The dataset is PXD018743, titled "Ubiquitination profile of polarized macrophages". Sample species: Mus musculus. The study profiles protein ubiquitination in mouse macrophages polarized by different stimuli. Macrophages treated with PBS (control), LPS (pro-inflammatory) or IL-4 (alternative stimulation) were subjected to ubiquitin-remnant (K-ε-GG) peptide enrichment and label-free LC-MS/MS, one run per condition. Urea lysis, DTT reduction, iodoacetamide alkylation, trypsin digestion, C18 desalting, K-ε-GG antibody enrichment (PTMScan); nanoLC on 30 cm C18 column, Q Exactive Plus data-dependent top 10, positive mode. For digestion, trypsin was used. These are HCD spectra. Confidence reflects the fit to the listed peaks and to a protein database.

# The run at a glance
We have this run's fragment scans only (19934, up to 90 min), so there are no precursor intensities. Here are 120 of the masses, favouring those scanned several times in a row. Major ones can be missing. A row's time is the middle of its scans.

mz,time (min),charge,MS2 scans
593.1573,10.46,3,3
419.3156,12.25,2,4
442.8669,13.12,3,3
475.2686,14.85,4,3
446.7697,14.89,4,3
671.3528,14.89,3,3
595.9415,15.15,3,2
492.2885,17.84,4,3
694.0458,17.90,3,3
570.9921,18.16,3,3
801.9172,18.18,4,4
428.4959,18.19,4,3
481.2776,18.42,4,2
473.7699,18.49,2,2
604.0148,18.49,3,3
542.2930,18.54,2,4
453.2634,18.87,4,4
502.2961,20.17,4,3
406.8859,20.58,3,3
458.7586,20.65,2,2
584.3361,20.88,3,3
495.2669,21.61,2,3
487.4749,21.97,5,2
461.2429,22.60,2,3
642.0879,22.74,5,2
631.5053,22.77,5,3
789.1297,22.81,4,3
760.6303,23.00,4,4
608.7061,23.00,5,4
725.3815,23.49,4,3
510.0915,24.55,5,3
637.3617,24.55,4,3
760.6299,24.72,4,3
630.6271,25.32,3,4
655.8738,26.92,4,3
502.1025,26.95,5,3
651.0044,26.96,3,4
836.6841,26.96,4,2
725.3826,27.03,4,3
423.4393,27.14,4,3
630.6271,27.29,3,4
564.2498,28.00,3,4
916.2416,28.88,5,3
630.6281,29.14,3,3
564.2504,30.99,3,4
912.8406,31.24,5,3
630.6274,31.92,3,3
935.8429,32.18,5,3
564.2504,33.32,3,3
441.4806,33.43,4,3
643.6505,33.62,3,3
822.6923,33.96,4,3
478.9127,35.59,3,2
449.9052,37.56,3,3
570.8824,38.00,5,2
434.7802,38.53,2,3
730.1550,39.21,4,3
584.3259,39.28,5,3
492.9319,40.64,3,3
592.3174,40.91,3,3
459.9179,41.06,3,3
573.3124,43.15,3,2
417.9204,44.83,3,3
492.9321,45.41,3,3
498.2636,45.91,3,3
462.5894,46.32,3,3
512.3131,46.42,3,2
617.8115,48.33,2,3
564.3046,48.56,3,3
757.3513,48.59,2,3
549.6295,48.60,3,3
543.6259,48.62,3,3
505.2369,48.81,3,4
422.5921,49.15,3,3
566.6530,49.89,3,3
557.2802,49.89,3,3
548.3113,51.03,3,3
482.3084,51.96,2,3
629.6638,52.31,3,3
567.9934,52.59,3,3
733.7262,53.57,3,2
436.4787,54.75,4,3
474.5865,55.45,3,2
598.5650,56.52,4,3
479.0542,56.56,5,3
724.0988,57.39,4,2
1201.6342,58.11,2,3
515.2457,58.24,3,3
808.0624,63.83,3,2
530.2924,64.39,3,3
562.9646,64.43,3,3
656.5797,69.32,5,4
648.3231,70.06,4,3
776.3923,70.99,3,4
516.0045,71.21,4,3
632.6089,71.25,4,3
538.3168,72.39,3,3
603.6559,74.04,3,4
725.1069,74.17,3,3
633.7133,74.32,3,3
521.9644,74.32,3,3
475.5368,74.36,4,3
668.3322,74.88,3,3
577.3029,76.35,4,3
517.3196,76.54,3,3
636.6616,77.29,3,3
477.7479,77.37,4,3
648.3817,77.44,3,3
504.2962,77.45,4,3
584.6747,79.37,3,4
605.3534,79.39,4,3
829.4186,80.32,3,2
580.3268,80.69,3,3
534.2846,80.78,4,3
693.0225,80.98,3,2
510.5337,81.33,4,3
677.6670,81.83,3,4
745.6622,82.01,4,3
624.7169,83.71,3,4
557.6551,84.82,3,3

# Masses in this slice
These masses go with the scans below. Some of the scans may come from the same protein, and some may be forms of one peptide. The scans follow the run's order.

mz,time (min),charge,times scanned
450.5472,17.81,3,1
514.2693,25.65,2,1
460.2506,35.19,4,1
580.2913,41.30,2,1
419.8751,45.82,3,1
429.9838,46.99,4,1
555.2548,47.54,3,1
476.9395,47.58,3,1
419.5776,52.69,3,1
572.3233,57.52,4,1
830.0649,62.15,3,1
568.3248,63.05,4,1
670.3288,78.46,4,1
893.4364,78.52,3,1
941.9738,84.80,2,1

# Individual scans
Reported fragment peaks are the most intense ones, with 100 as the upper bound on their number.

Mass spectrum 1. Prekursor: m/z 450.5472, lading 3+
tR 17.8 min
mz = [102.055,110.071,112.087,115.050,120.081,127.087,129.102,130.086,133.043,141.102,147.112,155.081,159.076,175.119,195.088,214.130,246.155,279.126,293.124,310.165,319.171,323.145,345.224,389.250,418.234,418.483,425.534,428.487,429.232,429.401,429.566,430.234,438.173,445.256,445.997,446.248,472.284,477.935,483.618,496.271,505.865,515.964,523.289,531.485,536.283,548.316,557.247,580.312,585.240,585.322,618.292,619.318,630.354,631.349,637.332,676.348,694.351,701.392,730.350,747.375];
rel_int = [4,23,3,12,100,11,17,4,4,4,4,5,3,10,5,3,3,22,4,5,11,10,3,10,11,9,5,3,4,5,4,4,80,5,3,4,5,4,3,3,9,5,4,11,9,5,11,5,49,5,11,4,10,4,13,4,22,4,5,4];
Leading candidate: HGQDFAGTM(+15.99)K(+114.04)K
Assignment confidence: near certain
Close rivals: none
Labelled peaks: Imm-F (120.081), b4 (438.173), b5 (585.240), Imm-H (110.071), y5 (694.351), y1-H2O (129.102), y4 (637.332), a5 (557.247), y4(2+) (319.171), y2 (389.250), y5-CH4SO (630.354), b3 (323.145), y3 (536.283), y3-CH4SO (472.284), b2 (195.088), y4-H2O(2+) (310.165), b5(2+) (293.124), y4-H2O (619.318), y1-NH3 (130.086), y6-CH4SO (701.392), y6-H2O (747.375), y5-H2O (676.348), y1 (147.112), internal-GT (159.076)

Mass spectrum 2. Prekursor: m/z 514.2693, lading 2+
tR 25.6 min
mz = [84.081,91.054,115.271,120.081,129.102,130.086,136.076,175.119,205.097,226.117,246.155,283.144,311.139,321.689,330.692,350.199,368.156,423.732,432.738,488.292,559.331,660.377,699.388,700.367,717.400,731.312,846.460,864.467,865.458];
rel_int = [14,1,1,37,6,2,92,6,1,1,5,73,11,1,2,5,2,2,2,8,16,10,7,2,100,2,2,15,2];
Leading candidate: YFGTAK(+114.04)AR
Assignment confidence: near certain
Close rivals: none
Labelled peaks: y6 (717.400), Imm-Y (136.076), a2 (283.144), Imm-F (120.081), y4 (559.331), y7 (864.467), b2 (311.139), y5 (660.377), y3 (488.292), y6-H2O (699.388), y1 (175.119), y6-H2O(2+) (350.199), y2 (246.155), y7-H2O(2+) (423.732), b3 (368.156), y6-NH3 (700.367), y7(2+) (432.738), y5(2+) (330.692), y7-H2O (846.460), y5-H2O(2+) (321.689), internal-FG (205.097)

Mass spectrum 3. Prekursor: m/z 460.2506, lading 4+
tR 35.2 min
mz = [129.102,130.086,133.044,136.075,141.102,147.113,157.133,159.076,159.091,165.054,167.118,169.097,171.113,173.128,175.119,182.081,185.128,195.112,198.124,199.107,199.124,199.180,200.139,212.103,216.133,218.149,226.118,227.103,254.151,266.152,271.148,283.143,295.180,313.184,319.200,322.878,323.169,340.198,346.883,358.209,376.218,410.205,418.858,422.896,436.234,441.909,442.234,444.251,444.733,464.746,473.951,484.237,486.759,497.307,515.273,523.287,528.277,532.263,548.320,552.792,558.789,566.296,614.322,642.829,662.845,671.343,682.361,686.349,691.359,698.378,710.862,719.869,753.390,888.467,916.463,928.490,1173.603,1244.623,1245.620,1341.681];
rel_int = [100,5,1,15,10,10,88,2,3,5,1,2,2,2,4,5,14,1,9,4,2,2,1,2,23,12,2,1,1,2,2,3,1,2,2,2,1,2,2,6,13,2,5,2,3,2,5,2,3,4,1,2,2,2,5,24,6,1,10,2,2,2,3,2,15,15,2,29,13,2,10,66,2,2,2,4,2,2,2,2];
Leading candidate: AISKPPAGSTK(+114.04)YFGTAK
Assignment confidence: near certain
Close rivals: none
Labelled peaks: y1-H2O (129.102), a2 (157.133), y13(2+) (719.869), y6 (686.349), y5 (523.287), internal-SK (216.133), Imm-Y (136.075), y12(2+) (671.343), b2 (185.128), y4 (376.218), y2 (218.149), y1 (147.113), internal-PA-CO (141.102), y13-H2O(2+) (710.862), internal-SK-H2O (198.124), y4-H2O (358.209), y1-NH3 (130.086), y8(2+) (515.273), y7 (928.490), y7(2+) (464.746), y3 (319.200), internal-PA (169.097), internal-PPA (266.152), internal-SKP (313.184), internal-GT (159.076), b5 (497.307), internal-PAG (226.118), y12 (1341.681), y11 iso1 (1245.620), y11 (1244.623), y9(2+) (558.789), internal-PPAGS (410.205), internal-SK-H2O iso1 (199.124), internal-PP (195.112), b3-H2O (254.151), y2-H2O (200.139), internal-PPAG (323.169), b2-H2O (167.118)

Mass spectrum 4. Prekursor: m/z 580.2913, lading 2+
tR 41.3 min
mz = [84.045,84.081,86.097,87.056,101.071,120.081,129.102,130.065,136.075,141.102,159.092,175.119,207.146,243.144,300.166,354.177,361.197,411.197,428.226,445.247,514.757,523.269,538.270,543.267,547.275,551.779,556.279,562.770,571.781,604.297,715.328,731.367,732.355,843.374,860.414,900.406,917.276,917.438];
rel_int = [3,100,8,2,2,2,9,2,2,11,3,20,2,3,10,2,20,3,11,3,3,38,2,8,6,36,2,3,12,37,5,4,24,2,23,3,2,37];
Leading candidate: K(+114.04)GQQGWWR
Assignment confidence: near certain
Close rivals: none
Labelled peaks: y7 (917.438), y4 (604.297), y5 (732.355), y6 (860.414), y2 (361.197), y1 (175.119), precursor-NH3(2+) (571.781), b3 (428.226), b2 (300.166), y3 (547.275), y5-NH3 (715.328), Imm-Q-NH3 (84.045), b3-NH3 (411.197), y7-NH3 (900.406), Imm-W (159.092), Imm-Q (101.071), b4 (556.279), b4-H2O (538.270)

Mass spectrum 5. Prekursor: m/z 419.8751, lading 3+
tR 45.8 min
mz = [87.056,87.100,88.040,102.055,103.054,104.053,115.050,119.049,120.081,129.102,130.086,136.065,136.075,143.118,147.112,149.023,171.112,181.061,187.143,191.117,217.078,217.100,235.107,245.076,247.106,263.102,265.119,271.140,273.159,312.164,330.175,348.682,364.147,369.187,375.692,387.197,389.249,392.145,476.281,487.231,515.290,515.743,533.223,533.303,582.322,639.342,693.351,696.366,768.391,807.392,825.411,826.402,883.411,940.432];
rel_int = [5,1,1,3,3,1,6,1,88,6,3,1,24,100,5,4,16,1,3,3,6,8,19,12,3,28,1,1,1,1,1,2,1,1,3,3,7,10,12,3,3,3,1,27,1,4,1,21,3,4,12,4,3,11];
Leading candidate: GLFDEYGSK(+114.04)K
Assignment confidence: near certain
Close rivals: none
Labelled peaks: a2 (143.118), Imm-F (120.081), internal-FD (263.102), y4 (533.303), Imm-Y (136.075), y5 (696.366), internal-FD-CO (235.107), b2 (171.112), y3 (476.281), y6 (825.411), internal-DE (245.076), y7 (940.432), internal-FDE (392.145), y2 (389.249), y1-H2O (129.102), y1 (147.112), y6-H2O (807.392), Imm-E (102.055), internal-GSK(+114.04) (387.197), y1-NH3 (130.086), y4-H2O (515.290), y5(2+) (348.682), Imm-D (88.040), internal-SK(+114.04)-H2O (312.164), internal-GSK(+114.04)-H2O (369.187), internal-SK(+114.04) (330.175)

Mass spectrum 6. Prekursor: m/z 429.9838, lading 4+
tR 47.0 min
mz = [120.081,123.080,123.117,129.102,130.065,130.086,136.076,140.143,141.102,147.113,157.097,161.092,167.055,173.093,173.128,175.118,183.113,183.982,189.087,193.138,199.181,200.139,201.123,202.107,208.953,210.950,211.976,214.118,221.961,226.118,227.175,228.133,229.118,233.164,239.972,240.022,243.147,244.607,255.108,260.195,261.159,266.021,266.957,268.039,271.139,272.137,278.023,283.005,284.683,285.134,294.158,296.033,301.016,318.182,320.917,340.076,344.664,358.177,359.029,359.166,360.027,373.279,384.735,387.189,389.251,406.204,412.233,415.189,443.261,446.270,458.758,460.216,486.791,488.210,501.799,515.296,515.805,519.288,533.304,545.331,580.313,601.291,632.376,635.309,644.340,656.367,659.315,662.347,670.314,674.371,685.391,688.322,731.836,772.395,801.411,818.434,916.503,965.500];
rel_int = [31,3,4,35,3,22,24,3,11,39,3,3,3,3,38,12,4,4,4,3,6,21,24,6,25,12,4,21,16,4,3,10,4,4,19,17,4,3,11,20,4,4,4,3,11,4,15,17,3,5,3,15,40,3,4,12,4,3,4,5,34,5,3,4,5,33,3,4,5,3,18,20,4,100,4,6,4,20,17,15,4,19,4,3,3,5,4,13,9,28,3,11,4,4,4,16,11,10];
Leading candidate: DRSELSLK(+114.04)EGDIIK
Assignment confidence: near certain
Close rivals: none
Labelled peaks: b4 (488.210), y1 (147.113), y1-H2O (129.102), y6 (674.371), y1-NH3 (130.086), y2 (260.195), a4 (460.216), b5 (601.291), y7(2+) (458.758), y5 (545.331), b6 (688.322), y7 (916.503), b2-NH3 (255.108), b6-H2O (670.314), y8(2+) (515.296), b3 (359.166), y3 (373.279), internal-SLK(+114.04) (443.261), y6-H2O (656.367), b2 (272.137), b7 (801.411), b6(2+) (344.664), b4(2+) (244.607)

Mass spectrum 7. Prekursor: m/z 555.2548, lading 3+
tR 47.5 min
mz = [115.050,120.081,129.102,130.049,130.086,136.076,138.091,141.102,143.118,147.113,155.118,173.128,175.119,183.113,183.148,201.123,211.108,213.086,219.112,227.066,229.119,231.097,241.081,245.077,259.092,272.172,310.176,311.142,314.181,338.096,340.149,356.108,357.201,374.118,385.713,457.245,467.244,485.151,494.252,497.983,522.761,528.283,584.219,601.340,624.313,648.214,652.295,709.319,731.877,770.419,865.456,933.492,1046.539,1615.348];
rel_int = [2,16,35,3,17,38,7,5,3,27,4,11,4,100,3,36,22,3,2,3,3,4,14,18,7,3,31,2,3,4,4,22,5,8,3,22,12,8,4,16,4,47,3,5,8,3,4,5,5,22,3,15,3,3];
Leading candidate: EVEEDEYK(+114.04)AFYK
Assignment confidence: near certain
Close rivals: none
Labelled peaks: y4 (528.283), Imm-Y (136.076), a2 (201.123), y1-H2O (129.102), y2 (310.176), y1 (147.113), internal-EED-H2O (356.108), y3 (457.245), b2-H2O (211.108), y5 (770.419), internal-ED (245.077), y1-NH3 (130.086), Imm-F (120.081), y6 (933.492), internal-EE-H2O (241.081), y6(2+) (467.244), internal-EED (374.118), internal-YK(+114.04)AF (624.313), internal-EE (259.092), y10-H2O(2+) (709.319), internal-EE-CO (231.097), y7-H2O(2+) (522.761), b3-H2O (340.149), y5(2+) (385.713), internal-ED-H2O (227.066), b5-H2O (584.219), internal-K(+114.04)A (314.181), b2 (229.119), internal-AF (219.112)

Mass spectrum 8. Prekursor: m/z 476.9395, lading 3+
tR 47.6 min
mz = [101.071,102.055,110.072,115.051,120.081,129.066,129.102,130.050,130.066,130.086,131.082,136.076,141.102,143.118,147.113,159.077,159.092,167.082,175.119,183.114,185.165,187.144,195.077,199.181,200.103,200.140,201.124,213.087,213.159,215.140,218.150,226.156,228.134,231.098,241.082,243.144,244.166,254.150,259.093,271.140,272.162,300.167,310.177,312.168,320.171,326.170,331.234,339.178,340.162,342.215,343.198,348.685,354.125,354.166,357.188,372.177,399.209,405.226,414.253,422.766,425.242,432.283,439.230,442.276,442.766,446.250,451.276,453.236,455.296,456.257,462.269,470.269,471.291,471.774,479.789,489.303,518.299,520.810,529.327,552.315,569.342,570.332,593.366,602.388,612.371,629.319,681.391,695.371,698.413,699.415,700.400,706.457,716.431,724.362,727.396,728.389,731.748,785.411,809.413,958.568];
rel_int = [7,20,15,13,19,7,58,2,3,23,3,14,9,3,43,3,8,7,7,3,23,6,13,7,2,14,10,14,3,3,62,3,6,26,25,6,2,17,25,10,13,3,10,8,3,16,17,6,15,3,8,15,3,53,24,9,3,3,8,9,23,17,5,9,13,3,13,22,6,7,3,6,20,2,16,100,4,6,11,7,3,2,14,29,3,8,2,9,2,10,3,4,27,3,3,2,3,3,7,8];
Leading candidate: EELVK(+114.04)NLGTIAK
Assignment confidence: near certain
Close rivals: none
Labelled peaks: y5 (489.303), y2 (218.150), y1-H2O (129.102), b3-H2O (354.166), y1 (147.113), y6 (602.388), y7 (716.431), a2 (231.098), b2 (259.093), b2-H2O (241.082), internal-K(+114.04)N (357.188), y1-NH3 (130.086), internal-LV-CO (185.165), b4-H2O (453.236), a1 (102.055), y5-H2O (471.291), internal-LGT-H2O (254.150), y3 (331.234), y4 (432.283), y8(2+) (479.789), b5-NH3(2+) (348.685), y2-H2O (200.140), internal-LGT (272.162), y9(2+) (529.327), y2-NH3 (201.124), b5-H2O (695.371), b3 (372.177), internal-GTIA (343.198), y8 (958.568), internal-VK(+114.04)N (456.257), b6-H2O (809.413), internal-NL (228.134), internal-TI-CO (187.144), internal-LVK(+114.04) (455.296), y9-NH3(2+) (520.810), internal-K(+114.04)NL (470.269), internal-LV (213.159), internal-TI (215.140), internal-GT (159.077), internal-LVK(+114.04)N (569.342), internal-VK(+114.04) (342.215), internal-GT-CO (131.082), y7-H2O (698.413)

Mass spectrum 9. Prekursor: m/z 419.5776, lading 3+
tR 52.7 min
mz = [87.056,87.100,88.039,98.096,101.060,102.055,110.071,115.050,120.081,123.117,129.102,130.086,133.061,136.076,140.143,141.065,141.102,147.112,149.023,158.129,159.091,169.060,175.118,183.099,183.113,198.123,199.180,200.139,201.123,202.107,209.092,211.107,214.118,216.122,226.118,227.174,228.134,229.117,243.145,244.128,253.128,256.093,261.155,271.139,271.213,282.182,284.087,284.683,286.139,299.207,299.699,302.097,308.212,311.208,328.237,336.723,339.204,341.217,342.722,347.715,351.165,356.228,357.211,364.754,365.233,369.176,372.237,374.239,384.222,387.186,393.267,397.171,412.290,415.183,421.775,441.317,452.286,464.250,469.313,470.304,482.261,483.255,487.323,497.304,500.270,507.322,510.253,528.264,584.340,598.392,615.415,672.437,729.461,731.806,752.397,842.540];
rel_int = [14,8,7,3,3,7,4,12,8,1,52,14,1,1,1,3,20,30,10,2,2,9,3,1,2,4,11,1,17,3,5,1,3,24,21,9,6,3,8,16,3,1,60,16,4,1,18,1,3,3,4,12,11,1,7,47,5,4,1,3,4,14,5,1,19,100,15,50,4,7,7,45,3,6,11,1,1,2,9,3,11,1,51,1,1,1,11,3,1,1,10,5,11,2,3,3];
Leading candidate: EGDIIK(+114.04)ILNK
Assignment confidence: near certain
Close rivals: none
Labelled peaks: y2 (261.155), y1-H2O (129.102), y4 (487.323), y3 (374.239), b4-H2O (397.171), y1 (147.112), y5(2+) (365.233), b3-H2O (284.087), y2-NH3 (244.128), Imm-N (87.056), y3-H2O (356.228), y1-NH3 (130.086), b3 (302.097), b5-H2O (510.253), y5 (729.461), y6(2+) (421.775), y4-H2O (469.313), b2-H2O (169.060), y2-H2O (243.145), a1 (102.055), a4 (387.186), Imm-D (88.039), b4 (415.183), y3-NH3 (357.211), internal-ILN (341.217), b5 (528.264), internal-GDI (286.139), y6 (842.540), b6-H2O (752.397), internal-DIIK(+114.04) (584.340), a5 (500.270)

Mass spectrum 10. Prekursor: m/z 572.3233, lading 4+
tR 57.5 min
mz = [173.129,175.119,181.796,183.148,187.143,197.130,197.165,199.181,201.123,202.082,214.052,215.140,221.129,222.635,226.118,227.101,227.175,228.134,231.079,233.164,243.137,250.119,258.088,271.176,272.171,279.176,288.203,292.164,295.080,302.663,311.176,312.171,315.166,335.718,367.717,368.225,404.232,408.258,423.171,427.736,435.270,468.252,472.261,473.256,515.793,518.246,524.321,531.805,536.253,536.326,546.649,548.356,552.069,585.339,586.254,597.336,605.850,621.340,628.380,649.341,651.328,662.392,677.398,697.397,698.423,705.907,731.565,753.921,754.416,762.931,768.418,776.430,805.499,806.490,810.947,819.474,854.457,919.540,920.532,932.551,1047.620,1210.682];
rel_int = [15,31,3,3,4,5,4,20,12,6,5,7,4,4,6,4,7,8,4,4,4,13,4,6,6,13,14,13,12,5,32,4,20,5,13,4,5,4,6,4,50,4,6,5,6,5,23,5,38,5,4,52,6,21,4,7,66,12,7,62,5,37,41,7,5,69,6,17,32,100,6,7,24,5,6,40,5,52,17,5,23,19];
Leading candidate: M(+15.99)M(+15.99)KLIINSLYKNKEIFLR
Assignment confidence: near certain
Close rivals: none
Labelled peaks: y12(2+) (762.931), y11(2+) (705.907), y9(2+) (605.850), b5 (649.341), y7 (919.540), y4 (548.356), y3 (435.270), y5 (677.398), y13(2+) (819.474), b4 (536.253), y10(2+) (662.392), y12-NH3(2+) (754.416), y1 (175.119), y6 (805.499), y8 (1047.620), y8(2+) (524.321), b5-CH4SO (585.339), internal-LI-CO (199.181), internal-INS (315.166), y9 (1210.682), y12-H2O(2+) (753.921), internal-SL-CO (173.129), y2 (288.203), internal-YK (292.164), b2 (295.080), internal-SL (201.123), internal-IN (228.134), y11-NH3(2+) (697.397), internal-LI (227.175), y9-NH3(2+) (597.336), y2-NH3 (271.176), b4-CH4SO (472.261), internal-NS (202.082), b3 (423.171), y13-NH3(2+) (810.947), b6-CH4SO (698.423), b8-H2O(2+) (473.256), y9(3+) (404.232), y15(2+) (932.551), b4-H2O (518.246), y13(3+) (546.649), b2-CH4SO (231.079)

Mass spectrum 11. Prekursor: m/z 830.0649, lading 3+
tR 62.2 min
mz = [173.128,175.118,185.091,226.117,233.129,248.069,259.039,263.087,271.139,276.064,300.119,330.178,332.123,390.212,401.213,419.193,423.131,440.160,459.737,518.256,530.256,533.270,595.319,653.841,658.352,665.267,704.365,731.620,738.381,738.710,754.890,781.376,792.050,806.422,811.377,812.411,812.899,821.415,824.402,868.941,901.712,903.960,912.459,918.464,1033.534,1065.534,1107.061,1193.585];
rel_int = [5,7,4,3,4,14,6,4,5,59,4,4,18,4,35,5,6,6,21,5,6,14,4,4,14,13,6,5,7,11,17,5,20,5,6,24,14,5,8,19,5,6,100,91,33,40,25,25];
Leading candidate: DC(+57.02)FK(+114.04)SLDTTLQFPYKEPER
Assignment confidence: near certain
Close rivals: none
Labelled peaks: y15(2+) (912.459), y7 (918.464), b2 (276.064), y8 (1065.534), y3 (401.213), y16(2+) (1033.534), y17(2+) (1107.061), y9 (1193.585), y13(2+) (812.411), y7(2+) (459.737), y14(2+) (868.941), y12(2+) (754.890), y5 (658.352), y8(2+) (533.270), a2 (248.069), b4 (665.267), y17(3+) iso1 (738.710), y17(3+) (738.381), y1 (175.118), y4 (530.256), y11(2+) (704.365), b3 (423.131), y6 (821.415), internal-PYKE (518.256), internal-FK(+114.04) (390.212), y10(2+) (653.841), internal-K(+114.04)S (330.178)

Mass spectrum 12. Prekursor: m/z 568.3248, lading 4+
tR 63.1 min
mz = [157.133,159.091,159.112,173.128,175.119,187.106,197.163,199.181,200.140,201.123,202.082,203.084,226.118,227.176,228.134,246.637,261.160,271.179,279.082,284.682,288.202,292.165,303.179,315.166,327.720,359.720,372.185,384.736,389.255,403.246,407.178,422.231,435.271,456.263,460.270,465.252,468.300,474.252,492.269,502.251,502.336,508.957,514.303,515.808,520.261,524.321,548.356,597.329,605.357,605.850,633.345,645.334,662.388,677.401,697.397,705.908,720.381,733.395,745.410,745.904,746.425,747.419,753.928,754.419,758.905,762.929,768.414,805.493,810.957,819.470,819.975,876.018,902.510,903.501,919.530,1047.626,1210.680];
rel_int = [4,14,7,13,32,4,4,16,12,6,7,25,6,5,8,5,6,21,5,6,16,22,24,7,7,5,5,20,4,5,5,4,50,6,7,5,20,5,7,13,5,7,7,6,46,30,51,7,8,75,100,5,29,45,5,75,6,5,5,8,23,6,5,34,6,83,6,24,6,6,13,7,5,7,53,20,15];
Relative to scan 10, this peptide measures about 15.99 Da lighter. Recurring here: that scan's y8, y8(2+), y9, y9(2+), y10(2+), y11(2+), y12(2+) and y13(2+). Moved by the same mass: that scan's b2 to 279.082, b3 to 407.178, b4 to 520.261, b5 to 633.345.
Leading candidate: M(+15.99)MKLIINSLYKNKEIFLR
Assignment confidence: likely
Close rivals: MM(+15.99)KLIINSLYKNKEIFLR [long shot]
Labelled peaks, assuming the first: b5 (633.345), y12(2+) (762.929), y9(2+) (605.850), y11(2+) (705.908), y7 (919.530), y4 (548.356), y3 (435.271), b4 (520.261), y5 (677.401), y12-NH3(2+) (754.419), y1 (175.119), y8(2+) (524.321), y10(2+) (662.388), y6 (805.493), b6 (746.425), internal-YK (292.165), y2-NH3 (271.179), y8 (1047.626), internal-LI-CO (199.181), y2 (288.202), y9 (1210.680), internal-SL-CO (173.128), b4-H2O (502.251), internal-IN-CO (200.140), internal-IN (228.134), y14(2+) (876.018), internal-INS (315.166), y12(3+) (508.957), internal-NS (202.082), y7(2+) (460.270), a4 (492.269), y9-NH3(2+) (597.329), y8-NH3(2+) (515.808), internal-SL (201.123), b4-CH4SO (456.263), y13(2+) (819.470), y13-NH3(2+) (810.957), internal-IF (261.160), y6(2+) (403.246), internal-LI (227.176), y12-H2O(2+) (753.928), y11-NH3(2+) (697.397), y7-NH3 (902.510), b3 (407.178), internal-NKE (372.185), b12(2+) (733.395), b8-H2O(2+) (465.252), b2 (279.082), b8(2+) (474.252), b7-NH3(2+) (422.231)

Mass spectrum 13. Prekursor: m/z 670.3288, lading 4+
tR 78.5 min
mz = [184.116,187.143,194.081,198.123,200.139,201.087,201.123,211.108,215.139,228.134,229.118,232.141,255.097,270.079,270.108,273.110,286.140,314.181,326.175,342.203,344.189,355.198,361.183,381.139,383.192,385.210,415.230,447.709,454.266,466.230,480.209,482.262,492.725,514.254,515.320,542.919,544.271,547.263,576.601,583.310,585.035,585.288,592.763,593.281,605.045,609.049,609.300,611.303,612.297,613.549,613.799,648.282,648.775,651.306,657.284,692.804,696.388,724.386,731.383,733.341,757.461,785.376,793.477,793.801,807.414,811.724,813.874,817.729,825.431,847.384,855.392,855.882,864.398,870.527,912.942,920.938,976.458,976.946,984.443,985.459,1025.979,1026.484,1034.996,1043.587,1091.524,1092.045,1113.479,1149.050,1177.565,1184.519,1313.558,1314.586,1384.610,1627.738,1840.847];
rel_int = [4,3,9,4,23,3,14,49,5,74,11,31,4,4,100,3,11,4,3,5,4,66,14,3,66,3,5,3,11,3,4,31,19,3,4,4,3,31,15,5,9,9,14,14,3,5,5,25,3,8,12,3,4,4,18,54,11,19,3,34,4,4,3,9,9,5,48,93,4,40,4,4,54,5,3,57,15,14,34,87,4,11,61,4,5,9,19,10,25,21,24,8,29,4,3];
Leading candidate: LNPGDIVELTK(+114.04)AEAEHNWWEGR
Assignment confidence: near certain
Close rivals: none
Labelled peaks: internal-PGD (270.108), y20(3+) (817.729), y15(2+) (985.459), b2 (228.134), internal-PGDI (383.192), y16(2+) (1034.996), y14(2+) (920.938), y13(2+) (864.398), y11(2+) (692.804), b2-NH3 (211.108), y12(2+) (813.874), y6 (847.384), y7 (984.443), y5 (733.341), y4 (547.263), y2 (232.141), internal-PGDIV (482.262), y11 (1384.610), y19(2+) (1177.565), b16(3+) (611.303), y10 (1313.558), a2 (200.139), y9 (1184.519), y8 (1113.479), y7(2+) (492.725), y10(2+) (657.284), y13(3+) (576.601), y15-H2O(2+) (976.458), internal-DI-CO (201.123), y9(2+) (592.763), y3 (361.183), y15-NH3(2+) (976.946), y20(4+) iso1 (613.799), internal-DI (229.118), y16-NH3(2+) (1026.484), internal-GDI (286.140), y18(2+) (1149.050), y20(4+) (613.549), y17(2+) (1091.524), internal-IVE (342.203), internal-TK(+114.04)A (415.230), internal-LT (215.139), b5-NH3 (480.209), y12(3+) (542.919), y13-NH3(2+) (855.882), y10-NH3(2+) (648.775), internal-K(+114.04)A (314.181), y16-H2O(2+) (1025.979), y13-H2O(2+) (855.392), y19(3+) (785.376), internal-LT-CO (187.143), internal-GDIV (385.210), internal-TK(+114.04)AE (544.271), internal-AE (201.087), y10-H2O(2+) (648.282)

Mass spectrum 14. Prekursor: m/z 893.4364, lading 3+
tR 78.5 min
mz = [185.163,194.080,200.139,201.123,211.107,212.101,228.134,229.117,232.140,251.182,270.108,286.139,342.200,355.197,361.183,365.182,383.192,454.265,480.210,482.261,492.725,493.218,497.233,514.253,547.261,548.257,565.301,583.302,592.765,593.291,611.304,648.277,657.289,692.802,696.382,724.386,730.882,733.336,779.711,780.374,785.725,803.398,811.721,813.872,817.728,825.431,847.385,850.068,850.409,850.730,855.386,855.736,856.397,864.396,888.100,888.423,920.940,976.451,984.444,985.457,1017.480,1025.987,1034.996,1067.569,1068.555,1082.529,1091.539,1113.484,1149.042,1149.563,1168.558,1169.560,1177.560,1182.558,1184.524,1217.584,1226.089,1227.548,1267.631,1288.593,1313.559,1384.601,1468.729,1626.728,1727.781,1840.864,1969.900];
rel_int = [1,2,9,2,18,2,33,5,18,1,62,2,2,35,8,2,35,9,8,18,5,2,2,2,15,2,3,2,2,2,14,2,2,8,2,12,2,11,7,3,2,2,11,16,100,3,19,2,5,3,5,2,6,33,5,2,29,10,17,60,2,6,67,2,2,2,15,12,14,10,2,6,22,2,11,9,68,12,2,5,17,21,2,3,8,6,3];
The same neutral mass as scan 13, at another charge and at about the same time. Shared peaks include scan 13's y13(2+), y14(2+), y15(2+), y16(2+), y17(2+), y18(2+), y19(2+) and y20(3+).
Leading candidate: LNPGDIVELTK(+114.04)AEAEHNWWEGR
Assignment confidence: near certain
Close rivals: none
Labelled peaks: y20(3+) (817.728), y20(2+) (1226.089), y16(2+) (1034.996), internal-PGD (270.108), y15(2+) (985.457), internal-PGDI (383.192), y13(2+) (864.396), b2 (228.134), y14(2+) (920.940), y19(2+) (1177.560), y11 (1384.601), y6 (847.385), internal-PGDIV (482.261), y2 (232.140), b2-NH3 (211.107), y7 (984.444), y10 (1313.559), y12(2+) (813.872), y17(2+) (1091.539), y4 (547.261), internal-PGDIVE (611.304), y18(2+) (1149.042), y8 (1113.484), y9 (1184.524), y5 (733.336), y15-H2O(2+) (976.451), a2 (200.139), y20-NH3(2+) (1217.584), b5-NH3 (480.210), y3 (361.183), y13 (1727.781), y11(2+) (692.802), y14 (1840.864), y16-H2O(2+) (1025.987), y13-H2O(2+) (855.386), y7(2+) (492.725), internal-DI (229.117), y15 (1969.900), y12 (1626.728), b6-NH3 (593.291), y9(2+) (592.765), y21(3+) (855.736), internal-GDI (286.139), y17-H2O(2+) (1082.529), internal-DI-CO (201.123), b5 (497.233), internal-IVE (342.200), y19-H2O(2+) (1168.558), internal-NP (212.101), y10(2+) (657.289), b4-NH3 (365.182), y10-H2O(2+) (648.277)

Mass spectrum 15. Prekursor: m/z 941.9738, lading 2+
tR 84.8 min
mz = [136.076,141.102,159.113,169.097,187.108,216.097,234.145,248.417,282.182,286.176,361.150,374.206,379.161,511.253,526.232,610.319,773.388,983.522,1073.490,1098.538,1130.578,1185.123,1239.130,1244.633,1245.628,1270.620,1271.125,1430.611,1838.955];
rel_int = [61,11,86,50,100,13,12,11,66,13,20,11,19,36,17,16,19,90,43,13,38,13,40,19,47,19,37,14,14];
Leading candidate: YSQFINFPIYVW(+3.99)SSK
Assignment confidence: very likely
Close rivals: none
Labelled peaks: y8 (983.522), Imm-Y (136.076), y9 (1130.578), y4 (511.253), b3-H2O (361.150), y6 (773.388), y10 (1244.633), b3 (379.161), b4 (526.232), y5 (610.319), y2 (234.145), internal-PIY (374.206)

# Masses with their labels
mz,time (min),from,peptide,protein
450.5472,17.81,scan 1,HGQDFAGTM(+15.99)K(+114.04)K,Vav1
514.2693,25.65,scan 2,YFGTAK(+114.04)AR,Vav1
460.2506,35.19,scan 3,AISKPPAGSTK(+114.04)YFGTAK,Vav1
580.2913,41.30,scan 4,K(+114.04)GQQGWWR,Vav1
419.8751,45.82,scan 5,GLFDEYGSK(+114.04)K,Hsp90b1
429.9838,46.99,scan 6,DRSELSLK(+114.04)EGDIIK,Vav1
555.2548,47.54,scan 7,EVEEDEYK(+114.04)AFYK,Hsp90b1
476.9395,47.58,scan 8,EELVK(+114.04)NLGTIAK,Hsp90b1
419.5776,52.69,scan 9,EGDIIK(+114.04)ILNK,Vav1
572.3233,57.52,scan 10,M(+15.99)M(+15.99)KLIINSLYKNKEIFLR,Hsp90b1
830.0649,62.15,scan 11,DC(+57.02)FK(+114.04)SLDTTLQFPYKEPER,Vav1
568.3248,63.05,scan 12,M(+15.99)MKLIINSLYKNKEIFLR (site uncertain),Hsp90b1
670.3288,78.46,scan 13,LNPGDIVELTK(+114.04)AEAEHNWWEGR,Vav1
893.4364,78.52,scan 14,LNPGDIVELTK(+114.04)AEAEHNWWEGR,Vav1
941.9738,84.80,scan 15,YSQFINFPIYVW(+3.99)SSK,Hsp90b1

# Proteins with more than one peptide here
- Scans 1, 2, 3, 4, 6, 9, 11, 13 and 14: 8 peptides of Proto-oncogene vav (Vav1, P27870). These scans cover residues 567-577, 619-640, 752-770, 772-790 and 797-822 of its 845 residues.
- Scans 5, 7, 8, 10, 12 and 15: 5 peptides of Endoplasmin (Hsp90b1, P08113). These scans cover residues 85-102, 157-168, 271-285, 349-360 and 396-405 of its 802 residues.